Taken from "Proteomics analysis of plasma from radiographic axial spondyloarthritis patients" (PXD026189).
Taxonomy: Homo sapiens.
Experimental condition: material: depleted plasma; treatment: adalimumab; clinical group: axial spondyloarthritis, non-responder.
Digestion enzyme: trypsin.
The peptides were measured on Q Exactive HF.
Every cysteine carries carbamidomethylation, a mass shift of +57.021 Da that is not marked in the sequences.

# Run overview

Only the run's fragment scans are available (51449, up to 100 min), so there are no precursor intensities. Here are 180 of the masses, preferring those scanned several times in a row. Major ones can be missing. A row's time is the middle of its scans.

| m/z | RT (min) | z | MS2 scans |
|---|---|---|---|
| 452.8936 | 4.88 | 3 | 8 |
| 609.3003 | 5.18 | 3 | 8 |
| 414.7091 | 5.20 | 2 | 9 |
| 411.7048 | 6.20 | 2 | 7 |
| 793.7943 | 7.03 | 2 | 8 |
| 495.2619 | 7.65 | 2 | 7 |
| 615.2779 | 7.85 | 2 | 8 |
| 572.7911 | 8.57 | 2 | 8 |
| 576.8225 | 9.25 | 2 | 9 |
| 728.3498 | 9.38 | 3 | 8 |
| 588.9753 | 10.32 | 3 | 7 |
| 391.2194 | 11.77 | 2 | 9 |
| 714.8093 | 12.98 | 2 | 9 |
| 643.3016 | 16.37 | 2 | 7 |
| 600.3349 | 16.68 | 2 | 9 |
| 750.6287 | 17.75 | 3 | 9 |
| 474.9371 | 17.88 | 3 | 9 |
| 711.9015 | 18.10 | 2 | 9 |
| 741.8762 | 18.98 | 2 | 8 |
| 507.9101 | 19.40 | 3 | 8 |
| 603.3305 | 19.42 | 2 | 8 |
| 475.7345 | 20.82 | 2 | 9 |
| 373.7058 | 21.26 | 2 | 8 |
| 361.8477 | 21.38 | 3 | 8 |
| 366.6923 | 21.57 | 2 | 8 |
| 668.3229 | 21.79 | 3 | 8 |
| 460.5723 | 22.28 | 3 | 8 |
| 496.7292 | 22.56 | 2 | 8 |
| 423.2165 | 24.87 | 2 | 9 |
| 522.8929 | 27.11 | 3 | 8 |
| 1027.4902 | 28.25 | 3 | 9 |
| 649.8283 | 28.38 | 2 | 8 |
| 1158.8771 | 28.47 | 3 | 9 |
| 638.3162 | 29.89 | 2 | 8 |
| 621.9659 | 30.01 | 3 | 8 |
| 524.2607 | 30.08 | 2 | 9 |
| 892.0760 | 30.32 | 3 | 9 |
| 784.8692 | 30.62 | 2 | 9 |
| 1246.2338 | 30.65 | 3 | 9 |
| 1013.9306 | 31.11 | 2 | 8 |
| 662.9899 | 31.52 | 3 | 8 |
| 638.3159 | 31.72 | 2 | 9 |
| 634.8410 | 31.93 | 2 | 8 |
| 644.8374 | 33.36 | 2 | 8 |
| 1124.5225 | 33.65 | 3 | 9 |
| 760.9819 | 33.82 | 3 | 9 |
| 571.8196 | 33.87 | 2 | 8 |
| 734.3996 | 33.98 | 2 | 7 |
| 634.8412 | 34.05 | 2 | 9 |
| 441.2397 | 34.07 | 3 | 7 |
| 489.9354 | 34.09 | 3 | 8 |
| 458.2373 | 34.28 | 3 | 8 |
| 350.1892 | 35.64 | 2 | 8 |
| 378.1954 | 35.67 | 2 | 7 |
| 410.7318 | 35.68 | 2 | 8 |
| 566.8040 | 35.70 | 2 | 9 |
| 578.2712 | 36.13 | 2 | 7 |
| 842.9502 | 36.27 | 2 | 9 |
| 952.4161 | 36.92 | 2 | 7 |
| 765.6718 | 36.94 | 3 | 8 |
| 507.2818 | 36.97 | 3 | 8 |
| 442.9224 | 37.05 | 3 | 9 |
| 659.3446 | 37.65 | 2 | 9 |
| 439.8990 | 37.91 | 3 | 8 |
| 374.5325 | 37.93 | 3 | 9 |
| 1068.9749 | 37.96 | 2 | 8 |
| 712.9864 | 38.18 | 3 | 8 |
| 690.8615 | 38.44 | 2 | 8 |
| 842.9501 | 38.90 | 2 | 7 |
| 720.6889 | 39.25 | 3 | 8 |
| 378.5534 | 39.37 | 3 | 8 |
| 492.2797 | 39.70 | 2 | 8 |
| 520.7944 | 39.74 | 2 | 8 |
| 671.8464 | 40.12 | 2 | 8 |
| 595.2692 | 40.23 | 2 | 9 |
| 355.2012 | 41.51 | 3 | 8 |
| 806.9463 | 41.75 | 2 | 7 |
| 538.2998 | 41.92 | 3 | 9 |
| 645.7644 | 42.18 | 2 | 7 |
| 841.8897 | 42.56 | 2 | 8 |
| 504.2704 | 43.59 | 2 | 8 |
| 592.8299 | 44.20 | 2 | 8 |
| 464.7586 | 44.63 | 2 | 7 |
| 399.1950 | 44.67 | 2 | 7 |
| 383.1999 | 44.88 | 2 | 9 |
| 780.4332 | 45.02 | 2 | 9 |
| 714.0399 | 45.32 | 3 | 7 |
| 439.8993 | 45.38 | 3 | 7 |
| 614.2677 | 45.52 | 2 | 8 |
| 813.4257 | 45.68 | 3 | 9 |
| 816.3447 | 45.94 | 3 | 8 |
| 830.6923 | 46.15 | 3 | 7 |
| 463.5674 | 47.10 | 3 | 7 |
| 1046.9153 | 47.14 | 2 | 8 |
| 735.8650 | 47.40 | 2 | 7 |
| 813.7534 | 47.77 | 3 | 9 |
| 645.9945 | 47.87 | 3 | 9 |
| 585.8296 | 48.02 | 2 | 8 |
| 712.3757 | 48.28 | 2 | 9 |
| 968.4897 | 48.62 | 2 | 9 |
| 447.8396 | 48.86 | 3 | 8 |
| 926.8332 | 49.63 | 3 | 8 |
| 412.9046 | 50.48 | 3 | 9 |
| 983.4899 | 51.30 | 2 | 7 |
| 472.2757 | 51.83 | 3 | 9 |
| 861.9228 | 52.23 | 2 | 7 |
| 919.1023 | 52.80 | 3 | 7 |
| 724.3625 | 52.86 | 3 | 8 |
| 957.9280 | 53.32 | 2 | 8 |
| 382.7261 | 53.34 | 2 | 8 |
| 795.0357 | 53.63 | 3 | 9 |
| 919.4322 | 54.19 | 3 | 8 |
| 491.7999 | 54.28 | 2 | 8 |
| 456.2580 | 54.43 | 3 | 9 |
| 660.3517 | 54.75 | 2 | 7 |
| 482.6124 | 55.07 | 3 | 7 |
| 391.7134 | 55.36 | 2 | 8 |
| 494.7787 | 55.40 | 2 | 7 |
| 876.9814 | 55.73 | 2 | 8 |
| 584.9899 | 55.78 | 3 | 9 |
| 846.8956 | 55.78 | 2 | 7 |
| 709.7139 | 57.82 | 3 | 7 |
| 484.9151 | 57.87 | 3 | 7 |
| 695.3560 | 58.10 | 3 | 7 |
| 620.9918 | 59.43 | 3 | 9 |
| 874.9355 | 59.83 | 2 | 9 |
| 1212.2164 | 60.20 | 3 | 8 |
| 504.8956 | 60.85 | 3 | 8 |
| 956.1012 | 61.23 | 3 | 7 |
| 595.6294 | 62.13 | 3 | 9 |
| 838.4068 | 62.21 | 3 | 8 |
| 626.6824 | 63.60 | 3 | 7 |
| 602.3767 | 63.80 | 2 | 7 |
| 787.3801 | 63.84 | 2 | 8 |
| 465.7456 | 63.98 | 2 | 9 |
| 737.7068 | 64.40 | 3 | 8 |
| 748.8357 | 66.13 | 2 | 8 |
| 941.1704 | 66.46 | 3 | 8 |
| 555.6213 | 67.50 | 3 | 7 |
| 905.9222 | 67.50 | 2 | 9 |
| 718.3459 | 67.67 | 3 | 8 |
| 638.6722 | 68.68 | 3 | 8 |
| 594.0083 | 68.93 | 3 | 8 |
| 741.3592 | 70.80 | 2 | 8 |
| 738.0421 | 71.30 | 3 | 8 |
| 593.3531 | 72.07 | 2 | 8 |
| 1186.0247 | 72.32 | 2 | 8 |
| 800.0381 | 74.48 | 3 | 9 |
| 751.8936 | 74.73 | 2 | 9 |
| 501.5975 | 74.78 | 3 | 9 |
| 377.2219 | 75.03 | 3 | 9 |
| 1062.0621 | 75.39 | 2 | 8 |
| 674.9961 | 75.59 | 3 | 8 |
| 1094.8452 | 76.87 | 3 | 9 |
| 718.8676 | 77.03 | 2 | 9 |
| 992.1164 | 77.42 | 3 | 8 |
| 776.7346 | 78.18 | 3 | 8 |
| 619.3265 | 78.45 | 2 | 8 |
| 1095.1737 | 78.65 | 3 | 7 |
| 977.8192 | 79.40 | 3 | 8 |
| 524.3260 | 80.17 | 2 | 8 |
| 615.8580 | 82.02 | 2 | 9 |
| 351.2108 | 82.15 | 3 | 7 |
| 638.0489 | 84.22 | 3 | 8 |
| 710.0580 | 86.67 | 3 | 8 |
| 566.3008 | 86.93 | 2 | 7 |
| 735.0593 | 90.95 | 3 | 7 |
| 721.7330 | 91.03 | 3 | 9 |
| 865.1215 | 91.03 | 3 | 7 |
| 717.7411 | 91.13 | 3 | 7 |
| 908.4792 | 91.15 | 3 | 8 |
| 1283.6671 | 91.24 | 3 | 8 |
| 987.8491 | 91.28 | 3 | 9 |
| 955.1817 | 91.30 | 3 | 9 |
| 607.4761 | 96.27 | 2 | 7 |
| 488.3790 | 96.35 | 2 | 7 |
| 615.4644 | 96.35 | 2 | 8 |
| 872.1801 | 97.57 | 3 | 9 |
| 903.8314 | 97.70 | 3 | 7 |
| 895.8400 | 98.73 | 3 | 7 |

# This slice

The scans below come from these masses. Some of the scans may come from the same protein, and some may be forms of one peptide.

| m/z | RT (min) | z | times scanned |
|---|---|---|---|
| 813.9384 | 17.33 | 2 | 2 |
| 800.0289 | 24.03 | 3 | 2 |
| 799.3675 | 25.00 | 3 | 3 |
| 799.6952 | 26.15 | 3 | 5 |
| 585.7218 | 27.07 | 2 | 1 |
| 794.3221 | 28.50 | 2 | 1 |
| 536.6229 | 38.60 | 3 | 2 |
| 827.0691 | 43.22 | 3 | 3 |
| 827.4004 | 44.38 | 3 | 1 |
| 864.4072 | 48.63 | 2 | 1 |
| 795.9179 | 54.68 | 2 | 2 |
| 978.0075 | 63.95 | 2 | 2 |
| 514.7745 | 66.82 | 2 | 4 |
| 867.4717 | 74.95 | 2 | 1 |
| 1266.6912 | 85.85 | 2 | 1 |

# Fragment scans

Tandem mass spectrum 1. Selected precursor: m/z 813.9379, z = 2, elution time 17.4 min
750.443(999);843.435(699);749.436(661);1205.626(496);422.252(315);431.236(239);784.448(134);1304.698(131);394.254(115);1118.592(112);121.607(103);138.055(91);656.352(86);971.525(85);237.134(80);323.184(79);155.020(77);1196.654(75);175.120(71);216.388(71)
Shortlist:
* KGHVSFKPSLDQQR, 0.99
Protein: Inter-alpha-trypsin inhibitor heavy chain H3 (ITIH3, Q06033)
Marked peaks:
750.443(999) <n/a>;843.435(699) <y7>;749.436(661) <n/a>;1205.626(496) <y10>;422.252(315) <b4>;431.236(239) <y3>;784.448(134) <b7>;1304.698(131) <y11>;394.254(115) <a4>;1118.592(112) <y9>;121.607(103) <n/a>;138.055(91) <n/a>;656.352(86) <b6>;971.525(85) <y8>;237.134(80) <internal HV>;323.184(79) <b3>;155.020(77) <n/a>;1196.654(75) <b11>;175.120(71) <y1>;216.388(71) <n/a>

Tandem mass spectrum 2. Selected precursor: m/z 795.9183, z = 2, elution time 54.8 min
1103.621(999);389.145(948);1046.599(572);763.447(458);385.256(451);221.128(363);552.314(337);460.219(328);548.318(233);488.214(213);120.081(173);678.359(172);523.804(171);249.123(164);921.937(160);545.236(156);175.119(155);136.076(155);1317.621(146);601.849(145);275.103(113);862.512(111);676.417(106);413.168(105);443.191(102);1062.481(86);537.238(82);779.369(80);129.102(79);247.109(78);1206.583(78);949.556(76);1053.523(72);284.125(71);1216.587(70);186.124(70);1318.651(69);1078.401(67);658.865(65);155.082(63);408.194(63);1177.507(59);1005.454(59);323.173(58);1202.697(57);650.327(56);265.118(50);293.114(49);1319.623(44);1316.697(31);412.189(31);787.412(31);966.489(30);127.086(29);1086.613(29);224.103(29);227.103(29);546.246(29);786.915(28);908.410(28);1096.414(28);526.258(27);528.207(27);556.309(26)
Shortlist:
* [-17.0265]-QYNVGPSVSKYPLR, 0.99
Protein: Fibronectin (FN1, P02751)
Marked peaks:
1103.621(999) <y10>;389.145(948) <b3>;1046.599(572) <y9>;763.447(458) <y6>;385.256(451) <y3>;221.128(363) <n/a>;552.314(337) <y10^2+>;460.219(328) <a4>;548.318(233) <y4>;488.214(213) <b4>;120.081(173) <n/a>;678.359(172) <n/a>;523.804(171) <y9^2+>;249.123(164) <n/a>;921.937(160) <n/a>;545.236(156) <b5>;175.119(155) <y1>;136.076(155) <immonium Y>;1317.621(146) <n/a>;601.849(145) <y11^2+>;275.103(113) <b2>;862.512(111) <y7>;676.417(106) <y5>;413.168(105) <n/a>;443.191(102) <n/a>;1062.481(86) <n/a>;537.238(82) <n/a>;779.369(80) <n/a>;129.102(79) <n/a>;247.109(78) <a2>;1206.583(78) <b11>;949.556(76) <n/a>;1053.523(72) <n/a>;284.125(71) <n/a>;1216.587(70) <n/a>;186.124(70) <n/a>;1318.651(69) <n/a>;1078.401(67) <n/a>;658.865(65) <y12^2+>;155.082(63) <internal GP>;408.194(63) <n/a>;1177.507(59) <n/a>;1005.454(59) <n/a>;323.173(58) <n/a>;1202.697(57) <y11>;650.327(56) <n/a>;265.118(50) <n/a>;293.114(49) <n/a>;1319.623(44) <n/a>;1316.697(31) <n/a>;412.189(31) <n/a>;787.412(31) <parent-NH3^2+>;966.489(30) <n/a>;127.086(29) <internal GP-CO>;1086.613(29) <n/a>;224.103(29) <n/a>;227.103(29) <n/a>;546.246(29) <n/a>;786.915(28) <parent-H2O^2+>;908.410(28) <n/a>;1096.414(28) <n/a>;526.258(27) <n/a>;528.207(27) <b5-NH3>;556.309(26) <n/a>
Apparently also in the isolation window: TFYEPGEEITYSCKPGYVSR, charge 3, m/z 795.03; its peaks: b2 = 249.123 | b3 = 412.189 | y6 = 678.359 | y8 = 966.489 | y11 = 1317.621

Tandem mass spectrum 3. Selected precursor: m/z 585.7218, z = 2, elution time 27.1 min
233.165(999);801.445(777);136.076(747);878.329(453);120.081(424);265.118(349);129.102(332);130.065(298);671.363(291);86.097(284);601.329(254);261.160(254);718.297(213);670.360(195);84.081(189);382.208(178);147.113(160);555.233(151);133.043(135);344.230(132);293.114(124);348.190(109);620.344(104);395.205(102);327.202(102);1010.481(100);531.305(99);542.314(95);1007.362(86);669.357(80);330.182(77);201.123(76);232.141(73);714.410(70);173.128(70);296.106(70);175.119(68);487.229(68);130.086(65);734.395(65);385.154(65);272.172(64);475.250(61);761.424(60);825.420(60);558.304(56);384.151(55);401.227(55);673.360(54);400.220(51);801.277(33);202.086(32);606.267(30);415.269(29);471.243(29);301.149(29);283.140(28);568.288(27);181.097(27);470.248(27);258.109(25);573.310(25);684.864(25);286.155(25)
Shortlist:
* YQ[+0.9840]CYCYGR, 0.99
Protein: Fibronectin (FN1, P02751)
Marked peaks:
233.165(999) <n/a>;801.445(777) <n/a>;136.076(747) <immonium Y>;878.329(453) <y6>;120.081(424) <n/a>;265.118(349) <a2>;129.102(332) <n/a>;130.065(298) <n/a>;671.363(291) <n/a>;86.097(284) <n/a>;601.329(254) <n/a>;261.160(254) <n/a>;718.297(213) <y5>;670.360(195) <n/a>;84.081(189) <n/a>;382.208(178) <n/a>;147.113(160) <n/a>;555.233(151) <y4>;133.043(135) <immonium C(cam)>;344.230(132) <n/a>;293.114(124) <b2>;348.190(109) <n/a>;620.344(104) <n/a>;395.205(102) <y3>;327.202(102) <n/a>;1010.481(100) <n/a>;531.305(99) <n/a>;542.314(95) <n/a>;1007.362(86) <y7>;669.357(80) <n/a>;330.182(77) <n/a>;201.123(76) <n/a>;232.141(73) <y2>;714.410(70) <n/a>;173.128(70) <n/a>;296.106(70) <n/a>;175.119(68) <y1>;487.229(68) <n/a>;130.086(65) <n/a>;734.395(65) <n/a>;385.154(65) <n/a>;272.172(64) <n/a>;475.250(61) <n/a>;761.424(60) <n/a>;825.420(60) <n/a>;558.304(56) <n/a>;384.151(55) <n/a>;401.227(55) <n/a>;673.360(54) <n/a>;400.220(51) <n/a>;801.277(33) <n/a>;202.086(32) <n/a>;606.267(30) <n/a>;415.269(29) <n/a>;471.243(29) <n/a>;301.149(29) <n/a>;283.140(28) <n/a>;568.288(27) <n/a>;181.097(27) <n/a>;470.248(27) <n/a>;258.109(25) <n/a>;573.310(25) <n/a>;684.864(25) <n/a>;286.155(25) <n/a>

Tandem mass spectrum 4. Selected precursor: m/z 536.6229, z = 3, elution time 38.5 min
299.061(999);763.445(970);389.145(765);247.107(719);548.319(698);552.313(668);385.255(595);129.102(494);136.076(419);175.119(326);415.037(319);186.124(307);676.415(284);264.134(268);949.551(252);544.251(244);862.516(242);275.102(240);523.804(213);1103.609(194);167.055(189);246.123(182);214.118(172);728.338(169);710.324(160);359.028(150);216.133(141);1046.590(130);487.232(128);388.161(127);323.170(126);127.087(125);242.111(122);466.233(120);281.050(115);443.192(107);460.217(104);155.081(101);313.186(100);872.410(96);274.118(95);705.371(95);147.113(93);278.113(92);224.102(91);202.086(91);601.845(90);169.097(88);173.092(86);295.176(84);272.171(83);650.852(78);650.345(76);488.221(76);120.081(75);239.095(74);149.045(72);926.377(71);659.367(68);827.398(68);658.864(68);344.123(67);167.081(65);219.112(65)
Against scan 2, the neutral mass is about 17.02 Da heavier. Recurring here: scan 2's y6, y7, y9, y9^2+, y10, y10^2+, y11^2+ and y12^2+.
Shortlist:
* QYNVGPSVSKYPLR, 0.99
Protein: Fibronectin (FN1, P02751)
Marked peaks:
299.061(999) <n/a>;763.445(970) <y6>;389.145(765) <b3-NH3>;247.107(719) <n/a>;548.319(698) <y4>;552.313(668) <y10^2+>;385.255(595) <y3>;129.102(494) <n/a>;136.076(419) <immonium Y>;175.119(326) <y1>;415.037(319) <n/a>;186.124(307) <internal NV-CO>;676.415(284) <y5>;264.134(268) <a2>;949.551(252) <y8>;544.251(244) <b5-H2O>;862.516(242) <y7>;275.102(240) <b2-NH3>;523.804(213) <y9^2+>;1103.609(194) <y10>;167.055(189) <n/a>;246.123(182) <n/a>;214.118(172) <internal NV>;728.338(169) <b7-H2O>;710.324(160) <n/a>;359.028(150) <n/a>;216.133(141) <internal SK>;1046.590(130) <y9>;487.232(128) <b4-H2O>;388.161(127) <b3-H2O>;323.170(126) <n/a>;127.087(125) <internal GP-CO>;242.111(122) <internal GPS>;466.233(120) <n/a>;281.050(115) <n/a>;443.192(107) <n/a>;460.217(104) <n/a>;155.081(101) <internal GP>;313.186(100) <n/a>;872.410(96) <n/a>;274.118(95) <b2-H2O>;705.371(95) <n/a>;147.113(93) <n/a>;278.113(92) <internal YN>;224.102(91) <internal GPS-H2O>;202.086(91) <n/a>;601.845(90) <y11^2+>;169.097(88) <n/a>;173.092(86) <n/a>;295.176(84) <n/a>;272.171(83) <n/a>;650.852(78) <n/a>;650.345(76) <n/a>;488.221(76) <n/a>;120.081(75) <n/a>;239.095(74) <n/a>;149.045(72) <n/a>;926.377(71) <n/a>;659.367(68) <y12^2+ isotope>;827.398(68) <b8-H2O>;658.864(68) <y12^2+>;344.123(67) <n/a>;167.081(65) <n/a>;219.112(65) <n/a>

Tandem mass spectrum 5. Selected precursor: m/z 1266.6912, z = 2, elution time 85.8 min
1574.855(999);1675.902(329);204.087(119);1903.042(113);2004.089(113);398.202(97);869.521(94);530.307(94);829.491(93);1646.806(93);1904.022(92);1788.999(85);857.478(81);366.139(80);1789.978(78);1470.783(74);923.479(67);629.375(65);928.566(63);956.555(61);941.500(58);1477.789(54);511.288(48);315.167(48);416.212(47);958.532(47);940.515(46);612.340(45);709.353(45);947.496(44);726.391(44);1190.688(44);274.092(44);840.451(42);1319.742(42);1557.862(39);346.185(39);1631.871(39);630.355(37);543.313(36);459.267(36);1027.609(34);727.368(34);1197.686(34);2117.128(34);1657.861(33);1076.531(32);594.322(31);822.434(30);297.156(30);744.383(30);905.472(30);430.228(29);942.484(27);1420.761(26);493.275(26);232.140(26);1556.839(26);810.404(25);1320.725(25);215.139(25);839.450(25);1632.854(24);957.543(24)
Shortlist:
* NSITLTNLTPGTEYVVSIVALNGR, 0.99
Protein: Fibronectin (FN1, P02751)
Marked peaks:
1574.855(999) <y15>;1675.902(329) <y16>;204.087(119) <n/a>;1903.042(113) <y18>;2004.089(113) <y19>;398.202(97) <b4-H2O>;869.521(94) <n/a>;530.307(94) <y5>;829.491(93) <y8>;1646.806(93) <n/a>;1904.022(92) <b18>;1788.999(85) <y17>;857.478(81) <b8>;366.139(80) <n/a>;1789.978(78) <n/a>;1470.783(74) <n/a>;923.479(67) <n/a>;629.375(65) <y6>;928.566(63) <y9>;956.555(61) <n/a>;941.500(58) <b9-NH3>;1477.789(54) <y14>;511.288(48) <b5-H2O>;315.167(48) <b3>;416.212(47) <b4>;958.532(47) <b9>;940.515(46) <b9-H2O>;612.340(45) <b6-H2O>;709.353(45) <n/a>;947.496(44) <n/a>;726.391(44) <b7-H2O>;1190.688(44) <y11>;274.092(44) <n/a>;840.451(42) <b8-NH3>;1319.742(42) <y12>;1557.862(39) <n/a>;346.185(39) <y3>;1631.871(39) <n/a>;630.355(37) <b6>;543.313(36) <n/a>;459.267(36) <y4>;1027.609(34) <y10>;727.368(34) <b7-NH3>;1197.686(34) <n/a>;2117.128(34) <y20>;1657.861(33) <y16-H2O>;1076.531(32) <n/a>;594.322(31) <n/a>;822.434(30) <n/a>;297.156(30) <b3-H2O>;744.383(30) <b7>;905.472(30) <n/a>;430.228(29) <internal TLTN>;942.484(27) <n/a>;1420.761(26) <y13>;493.275(26) <n/a>;232.140(26) <y2>;1556.839(26) <y15-H2O>;810.404(25) <n/a>;1320.725(25) <n/a>;215.139(25) <internal IT>;839.450(25) <b8-H2O>;1632.854(24) <n/a>;957.543(24) <n/a>

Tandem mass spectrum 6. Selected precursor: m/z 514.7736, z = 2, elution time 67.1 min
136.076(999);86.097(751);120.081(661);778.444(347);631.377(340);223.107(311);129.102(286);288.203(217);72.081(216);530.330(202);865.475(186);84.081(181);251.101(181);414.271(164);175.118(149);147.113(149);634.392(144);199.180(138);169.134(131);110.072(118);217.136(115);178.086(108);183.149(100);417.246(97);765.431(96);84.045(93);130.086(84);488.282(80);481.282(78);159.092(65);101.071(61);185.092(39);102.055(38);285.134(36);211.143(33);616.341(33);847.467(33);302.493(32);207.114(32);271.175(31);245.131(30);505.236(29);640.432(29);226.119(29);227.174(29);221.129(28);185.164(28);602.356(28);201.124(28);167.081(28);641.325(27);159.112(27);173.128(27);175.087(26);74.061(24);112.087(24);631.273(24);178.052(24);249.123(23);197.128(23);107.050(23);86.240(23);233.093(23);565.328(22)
Shortlist:
* YSFTIELR, 0.99
Protein: Carboxypeptidase B2 (CPB2, Q96IY4)
Marked peaks:
136.076(999) <immonium Y>;86.097(751) <immonium L/I>;120.081(661) <immonium F>;778.444(347) <y6>;631.377(340) <y5>;223.107(311) <a2>;129.102(286) <n/a>;288.203(217) <y2>;72.081(216) <n/a>;530.330(202) <y4>;865.475(186) <y7>;84.081(181) <n/a>;251.101(181) <b2>;414.271(164) <n/a>;175.118(149) <y1>;147.113(149) <n/a>;634.392(144) <n/a>;199.180(138) <n/a>;169.134(131) <n/a>;110.072(118) <n/a>;217.136(115) <n/a>;178.086(108) <n/a>;183.149(100) <n/a>;417.246(97) <y3>;765.431(96) <n/a>;84.045(93) <immonium E-H2O>;130.086(84) <n/a>;488.282(80) <n/a>;481.282(78) <n/a>;159.092(65) <n/a>;101.071(61) <n/a>;185.092(39) <n/a>;102.055(38) <immonium E>;285.134(36) <n/a>;211.143(33) <n/a>;616.341(33) <n/a>;847.467(33) <y7-H2O>;302.493(32) <n/a>;207.114(32) <n/a>;271.175(31) <y2-NH3>;245.131(30) <n/a>;505.236(29) <n/a>;640.432(29) <n/a>;226.119(29) <n/a>;227.174(29) <n/a>;221.129(28) <internal FT-CO>;185.164(28) <n/a>;602.356(28) <n/a>;201.124(28) <n/a>;167.081(28) <n/a>;641.325(27) <n/a>;159.112(27) <n/a>;173.128(27) <n/a>;175.087(26) <n/a>;74.061(24) <immonium T>;112.087(24) <immonium R-NH3>;631.273(24) <n/a>;178.052(24) <n/a>;249.123(23) <internal FT>;197.128(23) <n/a>;107.050(23) <n/a>;86.240(23) <n/a>;233.093(23) <b2-H2O>;565.328(22) <n/a>

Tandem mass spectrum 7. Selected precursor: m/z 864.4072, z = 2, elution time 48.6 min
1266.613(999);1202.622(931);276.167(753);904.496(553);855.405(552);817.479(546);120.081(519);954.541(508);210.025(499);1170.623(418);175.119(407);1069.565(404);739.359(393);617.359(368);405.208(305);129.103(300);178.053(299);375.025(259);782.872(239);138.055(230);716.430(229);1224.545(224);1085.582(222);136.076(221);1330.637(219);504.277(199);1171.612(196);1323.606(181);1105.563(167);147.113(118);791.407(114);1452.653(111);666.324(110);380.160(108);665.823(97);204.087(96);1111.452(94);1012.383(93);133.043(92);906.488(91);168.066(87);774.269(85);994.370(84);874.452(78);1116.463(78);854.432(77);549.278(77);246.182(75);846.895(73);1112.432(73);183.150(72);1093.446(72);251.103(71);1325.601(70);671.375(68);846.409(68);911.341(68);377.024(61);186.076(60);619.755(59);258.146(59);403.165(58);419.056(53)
Shortlist:
* YSFCTDHTVLVQ[+0.9840]TR, 0.99
Protein: Fibronectin (FN1, P02751)
Marked peaks:
1266.613(999) <n/a>;1202.622(931) <n/a>;276.167(753) <y2>;904.496(553) <n/a>;855.405(552) <parent-H2O^2+>;817.479(546) <y7>;120.081(519) <immonium F>;954.541(508) <y8>;210.025(499) <n/a>;1170.623(418) <y10>;175.119(407) <y1>;1069.565(404) <y9>;739.359(393) <y12^2+>;617.359(368) <y5>;405.208(305) <y3>;129.103(300) <n/a>;178.053(299) <n/a>;375.025(259) <n/a>;782.872(239) <y13^2+>;138.055(230) <n/a>;716.430(229) <y6>;1224.545(224) <b10>;1085.582(222) <n/a>;136.076(221) <immonium Y>;1330.637(219) <y11>;504.277(199) <y4>;1171.612(196) <n/a>;1323.606(181) <b11>;1105.563(167) <n/a>;147.113(118) <n/a>;791.407(114) <n/a>;1452.653(111) <b12>;666.324(110) <y11^2+ isotope>;380.160(108) <b3-H2O>;665.823(97) <y11^2+>;204.087(96) <n/a>;1111.452(94) <b9>;1012.383(93) <b8>;133.043(92) <immonium C(cam)>;906.488(91) <n/a>;168.066(87) <n/a>;774.269(85) <b6>;994.370(84) <b8-H2O>;874.452(78) <n/a>;1116.463(78) <n/a>;854.432(77) <n/a>;549.278(77) <n/a>;246.182(75) <n/a>;846.895(73) <n/a>;1112.432(73) <n/a>;183.150(72) <n/a>;1093.446(72) <b9-H2O>;251.103(71) <b2>;1325.601(70) <n/a>;671.375(68) <n/a>;846.409(68) <n/a>;911.341(68) <b7>;377.024(61) <n/a>;186.076(60) <n/a>;619.755(59) <n/a>;258.146(59) <n/a>;403.165(58) <n/a>;419.056(53) <n/a>

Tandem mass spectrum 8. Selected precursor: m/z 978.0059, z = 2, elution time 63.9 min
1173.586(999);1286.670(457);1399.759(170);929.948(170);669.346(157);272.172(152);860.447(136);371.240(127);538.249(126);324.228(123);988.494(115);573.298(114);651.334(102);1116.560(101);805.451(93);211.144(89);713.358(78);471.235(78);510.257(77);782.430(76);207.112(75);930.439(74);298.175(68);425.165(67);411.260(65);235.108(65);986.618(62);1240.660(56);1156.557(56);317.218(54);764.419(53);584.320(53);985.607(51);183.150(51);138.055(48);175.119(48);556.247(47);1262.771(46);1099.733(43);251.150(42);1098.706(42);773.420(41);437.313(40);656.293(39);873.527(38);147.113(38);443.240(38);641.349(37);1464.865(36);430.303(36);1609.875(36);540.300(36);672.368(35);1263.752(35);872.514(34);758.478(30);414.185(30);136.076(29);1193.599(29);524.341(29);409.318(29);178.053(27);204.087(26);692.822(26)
Shortlist:
* EESPLLIGQQSTVSDVPR, 0.99
Protein: Fibronectin (FN1, P02751)
Marked peaks:
1173.586(999) <y11>;1286.670(457) <y12>;1399.759(170) <y13>;929.948(170) <n/a>;669.346(157) <b6>;272.172(152) <y2>;860.447(136) <y8>;371.240(127) <y3>;538.249(126) <b5-H2O>;324.228(123) <internal PLL>;988.494(115) <n/a>;573.298(114) <y5>;651.334(102) <b6-H2O>;1116.560(101) <y10>;805.451(93) <y15^2+>;211.144(89) <internal PL>;713.358(78) <n/a>;471.235(78) <n/a>;510.257(77) <n/a>;782.430(76) <b7>;207.112(75) <n/a>;930.439(74) <n/a>;298.175(68) <internal SPL>;425.165(67) <b4-H2O>;411.260(65) <internal SPLL>;235.108(65) <n/a>;986.618(62) <n/a>;1240.660(56) <n/a>;1156.557(56) <y11-NH3>;317.218(54) <n/a>;764.419(53) <b7-H2O>;584.320(53) <n/a>;985.607(51) <n/a>;183.150(51) <internal PL-CO>;138.055(48) <n/a>;175.119(48) <y1>;556.247(47) <n/a>;1262.771(46) <n/a>;1099.733(43) <n/a>;251.150(42) <n/a>;1098.706(42) <n/a>;773.420(41) <y7>;437.313(40) <internal PLLI>;656.293(39) <n/a>;873.527(38) <n/a>;147.113(38) <n/a>;443.240(38) <n/a>;641.349(37) <a6>;1464.865(36) <n/a>;430.303(36) <n/a>;1609.875(36) <n/a>;540.300(36) <n/a>;672.368(35) <y6>;1263.752(35) <n/a>;872.514(34) <n/a>;758.478(30) <n/a>;414.185(30) <n/a>;136.076(29) <n/a>;1193.599(29) <n/a>;524.341(29) <n/a>;409.318(29) <n/a>;178.053(27) <n/a>;204.087(26) <n/a>;692.822(26) <n/a>

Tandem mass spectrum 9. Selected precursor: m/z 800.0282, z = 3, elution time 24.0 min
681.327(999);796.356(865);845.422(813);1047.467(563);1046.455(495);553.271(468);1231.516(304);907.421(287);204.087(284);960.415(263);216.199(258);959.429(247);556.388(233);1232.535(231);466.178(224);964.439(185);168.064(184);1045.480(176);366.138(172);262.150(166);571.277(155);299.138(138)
Shortlist:
* RPGGEPSPEGTTGQSYN[+0.9840]QYSQR at M+1, 0.80
* RPGGEPSPEGTTGQ[+0.9840]SYNQ[+0.9840]YSQR, 0.05
Protein: Fibronectin (FN1, P02751)
Marked peaks (first sequence):
681.327(999) <b7>;796.356(865) <y6>;845.422(813) <n/a>;1047.467(563) <b11-H2O>;1046.455(495) <y8>;553.271(468) <y4>;1231.516(304) <y10>;907.421(287) <b9>;204.087(284) <n/a>;960.415(263) <n/a>;216.199(258) <n/a>;959.429(247) <y7>;556.388(233) <n/a>;1232.535(231) <n/a>;466.178(224) <n/a>;964.439(185) <b10>;168.064(184) <n/a>;1045.480(176) <n/a>;366.138(172) <n/a>;262.150(166) <n/a>;571.277(155) <n/a>;299.138(138) <n/a>

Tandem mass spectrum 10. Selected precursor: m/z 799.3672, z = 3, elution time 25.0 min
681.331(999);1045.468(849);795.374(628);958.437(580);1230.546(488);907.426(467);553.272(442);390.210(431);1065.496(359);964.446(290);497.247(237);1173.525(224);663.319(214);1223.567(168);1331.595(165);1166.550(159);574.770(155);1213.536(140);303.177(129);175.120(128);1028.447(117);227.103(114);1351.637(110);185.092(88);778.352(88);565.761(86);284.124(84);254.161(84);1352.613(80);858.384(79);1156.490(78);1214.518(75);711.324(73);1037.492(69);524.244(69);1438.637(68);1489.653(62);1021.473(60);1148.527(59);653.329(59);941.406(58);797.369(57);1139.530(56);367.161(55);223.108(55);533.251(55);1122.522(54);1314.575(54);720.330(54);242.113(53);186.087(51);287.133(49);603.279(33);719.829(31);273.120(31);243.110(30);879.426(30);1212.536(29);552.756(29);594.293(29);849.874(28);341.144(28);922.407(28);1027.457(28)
Shortlist:
* RPGGEPSPEGTTGQSYNQYSQR, 0.99
Protein: Fibronectin (FN1, P02751)
Marked peaks:
681.331(999) <b7>;1045.468(849) <y8>;795.374(628) <y6>;958.437(580) <y7>;1230.546(488) <y10>;907.426(467) <b9>;553.272(442) <y4>;390.210(431) <y3>;1065.496(359) <b11>;964.446(290) <b10>;497.247(237) <b5>;1173.525(224) <y9>;663.319(214) <b7-H2O>;1223.567(168) <b13>;1331.595(165) <y11>;1166.550(159) <b12>;574.770(155) <b12-H2O^2+>;1213.536(140) <n/a>;303.177(129) <y2>;175.120(128) <y1>;1028.447(117) <y8-NH3>;227.103(114) <internal EP>;1351.637(110) <n/a>;185.092(88) <internal PS>;778.352(88) <y6-NH3>;565.761(86) <n/a>;284.124(84) <internal GEP>;254.161(84) <b2>;1352.613(80) <n/a>;858.384(79) <b17^2+>;1156.490(78) <y9-NH3>;1214.518(75) <n/a>;711.324(73) <b15-NH3^2+>;1037.492(69) <n/a>;524.244(69) <b11-H2O^2+>;1438.637(68) <n/a>;1489.653(62) <y13>;1021.473(60) <n/a>;1148.527(59) <b12-H2O>;653.329(59) <n/a>;941.406(58) <y7-NH3>;797.369(57) <n/a>;1139.530(56) <n/a>;367.161(55) <n/a>;223.108(55) <n/a>;533.251(55) <b11^2+>;1122.522(54) <n/a>;1314.575(54) <y11-NH3>;720.330(54) <b15^2+ isotope>;242.113(53) <n/a>;186.087(51) <internal GQ>;287.133(49) <internal TGQ>;603.279(33) <b13-H2O^2+>;719.829(31) <b15^2+>;273.120(31) <internal GQS>;243.110(30) <internal NQ>;879.426(30) <a9>;1212.536(29) <y10-H2O>;552.756(29) <n/a>;594.293(29) <b6>;849.874(28) <b17-NH3^2+>;341.144(28) <internal PGGE>;922.407(28) <b18^2+>;1027.457(28) <y8-H2O>

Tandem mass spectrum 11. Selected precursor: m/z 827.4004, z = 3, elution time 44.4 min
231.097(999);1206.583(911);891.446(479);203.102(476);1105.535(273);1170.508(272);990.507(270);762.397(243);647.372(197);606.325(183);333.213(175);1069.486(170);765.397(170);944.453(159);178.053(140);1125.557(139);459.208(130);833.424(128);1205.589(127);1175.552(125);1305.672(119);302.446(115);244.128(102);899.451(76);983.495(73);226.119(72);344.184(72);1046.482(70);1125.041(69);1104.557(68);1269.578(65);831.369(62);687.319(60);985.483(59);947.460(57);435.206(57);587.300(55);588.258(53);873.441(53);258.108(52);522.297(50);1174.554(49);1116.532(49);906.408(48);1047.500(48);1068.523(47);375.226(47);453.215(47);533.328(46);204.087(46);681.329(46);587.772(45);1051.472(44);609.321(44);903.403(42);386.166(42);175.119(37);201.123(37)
Shortlist:
* TEIDKPSQM[+15.9949]QVTDVQ[+0.9840]DNSISVK at M+1, 0.90
Protein: Fibronectin (FN1, P02751)
Marked peaks:
231.097(999) <b2>;1206.583(911) <y11>;891.446(479) <y8>;203.102(476) <a2>;1105.535(273) <y10>;1170.508(272) <n/a>;990.507(270) <y9>;762.397(243) <y7>;647.372(197) <y6>;606.325(183) <n/a>;333.213(175) <y3>;1069.486(170) <n/a>;765.397(170) <n/a>;944.453(159) <n/a>;178.053(140) <n/a>;1125.557(139) <n/a>;459.208(130) <b4>;833.424(128) <n/a>;1205.589(127) <n/a>;1175.552(125) <n/a>;1305.672(119) <n/a>;302.446(115) <n/a>;244.128(102) <internal DK>;899.451(76) <b8>;983.495(73) <n/a>;226.119(72) <n/a>;344.184(72) <b3>;1046.482(70) <b9>;1125.041(69) <y20^2+>;1104.557(68) <n/a>;1269.578(65) <n/a>;831.369(62) <n/a>;687.319(60) <n/a>;985.483(59) <n/a>;947.460(57) <n/a>;435.206(57) <n/a>;587.300(55) <b5>;588.258(53) <n/a>;873.441(53) <n/a>;258.108(52) <n/a>;522.297(50) <n/a>;1174.554(49) <n/a>;1116.532(49) <y20-NH3^2+>;906.408(48) <n/a>;1047.500(48) <n/a>;1068.523(47) <n/a>;375.226(47) <n/a>;453.215(47) <n/a>;533.328(46) <y5>;204.087(46) <n/a>;681.329(46) <n/a>;587.772(45) <b10^2+>;1051.472(44) <n/a>;609.321(44) <n/a>;903.403(42) <n/a>;386.166(42) <n/a>;175.119(37) <n/a>;201.123(37) <internal VT>

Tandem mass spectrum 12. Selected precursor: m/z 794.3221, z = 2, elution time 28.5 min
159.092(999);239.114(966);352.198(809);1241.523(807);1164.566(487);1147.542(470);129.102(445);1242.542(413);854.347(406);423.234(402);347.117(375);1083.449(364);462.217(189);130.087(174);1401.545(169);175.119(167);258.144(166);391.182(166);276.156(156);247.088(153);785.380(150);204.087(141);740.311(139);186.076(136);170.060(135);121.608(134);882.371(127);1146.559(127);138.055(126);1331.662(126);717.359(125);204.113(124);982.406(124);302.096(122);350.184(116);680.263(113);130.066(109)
Shortlist:
* WCGTTQNYDADQ[+0.9840]K, 0.99
Protein: Fibronectin (FN1, P02751)
Marked peaks:
159.092(999) <immonium W>;239.114(966) <n/a>;352.198(809) <n/a>;1241.523(807) <y11>;1164.566(487) <n/a>;1147.542(470) <n/a>;129.102(445) <y1-H2O>;1242.542(413) <n/a>;854.347(406) <y7>;423.234(402) <n/a>;347.117(375) <b2>;1083.449(364) <y9>;462.217(189) <y4>;130.087(174) <y1-NH3>;1401.545(169) <y12>;175.119(167) <n/a>;258.144(166) <y2-H2O>;391.182(166) <y3>;276.156(156) <y2>;247.088(153) <n/a>;785.380(150) <n/a>;204.087(141) <n/a>;740.311(139) <y6>;186.076(136) <n/a>;170.060(135) <n/a>;121.608(134) <n/a>;882.371(127) <n/a>;1146.559(127) <n/a>;138.055(126) <n/a>;1331.662(126) <n/a>;717.359(125) <n/a>;204.113(124) <n/a>;982.406(124) <y8>;302.096(122) <internal DAD>;350.184(116) <n/a>;680.263(113) <n/a>;130.066(109) <n/a>

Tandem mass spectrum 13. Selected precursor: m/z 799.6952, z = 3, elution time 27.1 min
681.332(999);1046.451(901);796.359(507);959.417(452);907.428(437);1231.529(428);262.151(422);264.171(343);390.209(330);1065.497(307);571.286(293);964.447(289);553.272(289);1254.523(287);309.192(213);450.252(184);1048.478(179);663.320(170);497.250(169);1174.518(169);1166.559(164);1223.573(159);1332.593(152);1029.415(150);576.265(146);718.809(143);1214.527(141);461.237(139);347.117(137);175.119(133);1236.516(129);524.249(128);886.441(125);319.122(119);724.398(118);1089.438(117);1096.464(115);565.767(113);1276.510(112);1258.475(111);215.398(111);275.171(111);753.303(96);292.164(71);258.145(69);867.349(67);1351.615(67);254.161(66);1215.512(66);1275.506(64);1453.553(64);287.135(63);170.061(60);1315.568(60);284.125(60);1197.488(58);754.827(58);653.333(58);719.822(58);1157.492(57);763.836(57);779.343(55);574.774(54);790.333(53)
Compared with scan 10, this peptide measures about 0.98 Da heavier. Recurring here: scan 10's b10, b11, b12, b13, b15^2+, y1, y3 and y4. Moved by the same mass: that scan's y6 to 796.359, y7 to 959.417, y8 to 1046.451, y9 to 1174.518, y10 to 1231.529.
Shortlist:
* RPGGEPSPEGTTGQSYNQ[+0.9840]YSQR, 0.95
Protein: Fibronectin (FN1, P02751)
Marked peaks:
681.332(999) <b7>;1046.451(901) <y8>;796.359(507) <y6>;959.417(452) <y7>;907.428(437) <b9>;1231.529(428) <y10>;262.151(422) <n/a>;264.171(343) <n/a>;390.209(330) <y3>;1065.497(307) <b11>;571.286(293) <n/a>;964.447(289) <b10>;553.272(289) <y4>;1254.523(287) <n/a>;309.192(213) <n/a>;450.252(184) <n/a>;1048.478(179) <b11-NH3>;663.320(170) <b7-H2O>;497.250(169) <b5>;1174.518(169) <y9>;1166.559(164) <b12>;1223.573(159) <b13>;1332.593(152) <y11>;1029.415(150) <y8-NH3>;576.265(146) <n/a>;718.809(143) <n/a>;1214.527(141) <y10-NH3>;461.237(139) <n/a>;347.117(137) <n/a>;175.119(133) <y1>;1236.516(129) <n/a>;524.249(128) <b11-H2O^2+>;886.441(125) <n/a>;319.122(119) <n/a>;724.398(118) <n/a>;1089.438(117) <n/a>;1096.464(115) <n/a>;565.767(113) <n/a>;1276.510(112) <n/a>;1258.475(111) <n/a>;215.398(111) <n/a>;275.171(111) <n/a>;753.303(96) <n/a>;292.164(71) <n/a>;258.145(69) <n/a>;867.349(67) <n/a>;1351.615(67) <b14>;254.161(66) <b2>;1215.512(66) <n/a>;1275.506(64) <n/a>;1453.553(64) <n/a>;287.135(63) <internal TGQ>;170.061(60) <n/a>;1315.568(60) <y11-NH3>;284.125(60) <internal GEP>;1197.488(58) <n/a>;754.827(58) <n/a>;653.333(58) <a7>;719.822(58) <b15^2+>;1157.492(57) <y9-NH3>;763.836(57) <n/a>;779.343(55) <y6-NH3>;574.774(54) <b12-H2O^2+>;790.333(53) <n/a>

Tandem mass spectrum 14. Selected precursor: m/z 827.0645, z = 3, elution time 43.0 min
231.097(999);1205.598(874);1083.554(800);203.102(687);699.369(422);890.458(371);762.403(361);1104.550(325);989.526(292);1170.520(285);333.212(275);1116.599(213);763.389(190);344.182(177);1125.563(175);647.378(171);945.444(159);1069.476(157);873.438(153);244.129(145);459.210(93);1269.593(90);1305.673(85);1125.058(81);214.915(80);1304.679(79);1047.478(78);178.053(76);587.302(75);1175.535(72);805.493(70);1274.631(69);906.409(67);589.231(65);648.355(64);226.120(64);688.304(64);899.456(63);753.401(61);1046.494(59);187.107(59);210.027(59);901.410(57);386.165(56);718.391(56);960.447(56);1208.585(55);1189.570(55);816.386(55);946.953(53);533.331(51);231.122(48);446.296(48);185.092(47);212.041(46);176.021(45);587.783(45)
Shortlist:
* TEIDKPSQM[+15.9949]Q[+0.9840]VTDVQDNSISVK, 0.80
* TEIDKPSQ[+0.9840]M[+15.9949]QVTDVQDNSISVK, 0.20
Too few site-determining ions to place the modification firmly.
Protein: Fibronectin (FN1, P02751)
Marked peaks (first sequence):
231.097(999) <b2>;1205.598(874) <y11>;1083.554(800) <n/a>;203.102(687) <a2>;699.369(422) <n/a>;890.458(371) <y8>;762.403(361) <y7>;1104.550(325) <y10>;989.526(292) <y9>;1170.520(285) <n/a>;333.212(275) <y3>;1116.599(213) <n/a>;763.389(190) <n/a>;344.182(177) <b3>;1125.563(175) <y20^2+ isotope>;647.378(171) <y6>;945.444(159) <n/a>;1069.476(157) <n/a>;873.438(153) <y8-NH3>;244.129(145) <internal DK>;459.210(93) <b4>;1269.593(90) <n/a>;1305.673(85) <y12 isotope>;1125.058(81) <y20^2+>;214.915(80) <n/a>;1304.679(79) <y12>;1047.478(78) <n/a>;178.053(76) <n/a>;587.302(75) <b5>;1175.535(72) <b10>;805.493(70) <n/a>;1274.631(69) <n/a>;906.409(67) <n/a>;589.231(65) <internal PSQM[+15.9949]Q[+0.9840]>;648.355(64) <n/a>;226.120(64) <n/a>;688.304(64) <n/a>;899.456(63) <b8>;753.401(61) <n/a>;1046.494(59) <b9>;187.107(59) <internal SV>;210.027(59) <n/a>;901.410(57) <n/a>;386.165(56) <n/a>;718.391(56) <n/a>;960.447(56) <n/a>;1208.585(55) <n/a>;1189.570(55) <y21^2+>;816.386(55) <n/a>;946.953(53) <y17^2+>;533.331(51) <y5>;231.122(48) <n/a>;446.296(48) <y4>;185.092(47) <internal PS>;212.041(46) <n/a>;176.021(45) <n/a>;587.783(45) <n/a>

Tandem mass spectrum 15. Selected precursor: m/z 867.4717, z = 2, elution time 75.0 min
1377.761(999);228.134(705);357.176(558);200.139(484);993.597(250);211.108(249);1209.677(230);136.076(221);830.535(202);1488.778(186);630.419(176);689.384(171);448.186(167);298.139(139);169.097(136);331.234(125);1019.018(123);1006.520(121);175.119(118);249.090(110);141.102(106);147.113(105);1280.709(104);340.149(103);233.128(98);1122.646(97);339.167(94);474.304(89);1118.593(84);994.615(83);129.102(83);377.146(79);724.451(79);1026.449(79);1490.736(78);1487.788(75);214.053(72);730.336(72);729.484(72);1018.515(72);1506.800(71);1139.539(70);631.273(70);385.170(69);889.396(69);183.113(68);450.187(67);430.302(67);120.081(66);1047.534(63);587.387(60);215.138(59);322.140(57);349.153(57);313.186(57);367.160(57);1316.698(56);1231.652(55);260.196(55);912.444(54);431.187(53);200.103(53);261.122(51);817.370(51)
Shortlist:
* NLQ[+0.9840]PASEYTVSLVAIK, 0.99
Protein: Fibronectin (FN1, P02751)
Marked peaks:
1377.761(999) <y13>;228.134(705) <b2>;357.176(558) <b3>;200.139(484) <a2>;993.597(250) <y9>;211.108(249) <b2-NH3>;1209.677(230) <y11>;136.076(221) <immonium Y>;830.535(202) <y8>;1488.778(186) <n/a>;630.419(176) <y6>;689.384(171) <y13^2+>;448.186(167) <n/a>;298.139(139) <internal Q[+0.9840]PA>;169.097(136) <internal PA>;331.234(125) <y3>;1019.018(123) <n/a>;1006.520(121) <n/a>;175.119(118) <n/a>;249.090(110) <n/a>;141.102(106) <internal PA-CO>;147.113(105) <y1>;1280.709(104) <y12>;340.149(103) <b3-NH3>;233.128(98) <n/a>;1122.646(97) <y10>;339.167(94) <b3-H2O>;474.304(89) <n/a>;1118.593(84) <n/a>;994.615(83) <n/a>;129.102(83) <y1-H2O>;377.146(79) <n/a>;724.451(79) <n/a>;1026.449(79) <n/a>;1490.736(78) <n/a>;1487.788(75) <n/a>;214.053(72) <n/a>;730.336(72) <n/a>;729.484(72) <y7>;1018.515(72) <n/a>;1506.800(71) <y14>;1139.539(70) <n/a>;631.273(70) <n/a>;385.170(69) <internal Q[+0.9840]PAS>;889.396(69) <n/a>;183.113(68) <n/a>;450.187(67) <n/a>;430.302(67) <y4>;120.081(66) <n/a>;1047.534(63) <n/a>;587.387(60) <n/a>;215.138(59) <n/a>;322.140(57) <n/a>;349.153(57) <n/a>;313.186(57) <n/a>;367.160(57) <n/a>;1316.698(56) <n/a>;1231.652(55) <n/a>;260.196(55) <y2>;912.444(54) <n/a>;431.187(53) <n/a>;200.103(53) <n/a>;261.122(51) <n/a>;817.370(51) <n/a>

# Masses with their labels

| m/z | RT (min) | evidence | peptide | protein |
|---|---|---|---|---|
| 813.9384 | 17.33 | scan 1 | KGHVSFKPSLDQQR | ITIH3 |
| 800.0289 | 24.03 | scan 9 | RPGGEPSPEGTTGQSYN[+0.9840]QYSQR at M+1 (modification uncertain) | FN1 |
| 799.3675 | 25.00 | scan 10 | RPGGEPSPEGTTGQSYNQYSQR | FN1 |
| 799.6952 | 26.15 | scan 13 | RPGGEPSPEGTTGQSYNQ[+0.9840]YSQR | FN1 |
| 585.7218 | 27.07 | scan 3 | YQ[+0.9840]CYCYGR | FN1 |
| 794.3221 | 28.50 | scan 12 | WCGTTQNYDADQ[+0.9840]K | FN1 |
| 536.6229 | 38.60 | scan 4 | QYNVGPSVSKYPLR | FN1 |
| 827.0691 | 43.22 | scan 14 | TEIDKPSQM[+15.9949]Q[+0.9840]VTDVQDNSISVK (site uncertain) | FN1 |
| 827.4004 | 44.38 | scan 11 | TEIDKPSQM[+15.9949]QVTDVQ[+0.9840]DNSISVK at M+1 | FN1 |
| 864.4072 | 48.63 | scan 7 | YSFCTDHTVLVQ[+0.9840]TR | FN1 |
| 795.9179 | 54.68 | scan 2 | [-17.0265]-QYNVGPSVSKYPLR | FN1 |
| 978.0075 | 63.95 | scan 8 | EESPLLIGQQSTVSDVPR | FN1 |
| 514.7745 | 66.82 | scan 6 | YSFTIELR | CPB2 |
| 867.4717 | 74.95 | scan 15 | NLQ[+0.9840]PASEYTVSLVAIK | FN1 |
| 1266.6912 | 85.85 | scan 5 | NSITLTNLTPGTEYVVSIVALNGR | FN1 |

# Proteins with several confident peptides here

- Scans 2, 3, 4, 5, 7, 8, 9, 10, 11, 12, 13, 14 and 15: 9 peptides of Fibronectin (FN1, P02751). These scans cover residues 398-411, 445-457, 585-592, 1041-1070, 1502-1543, 1631-1652 and 2426-2447 of its 2477 residues.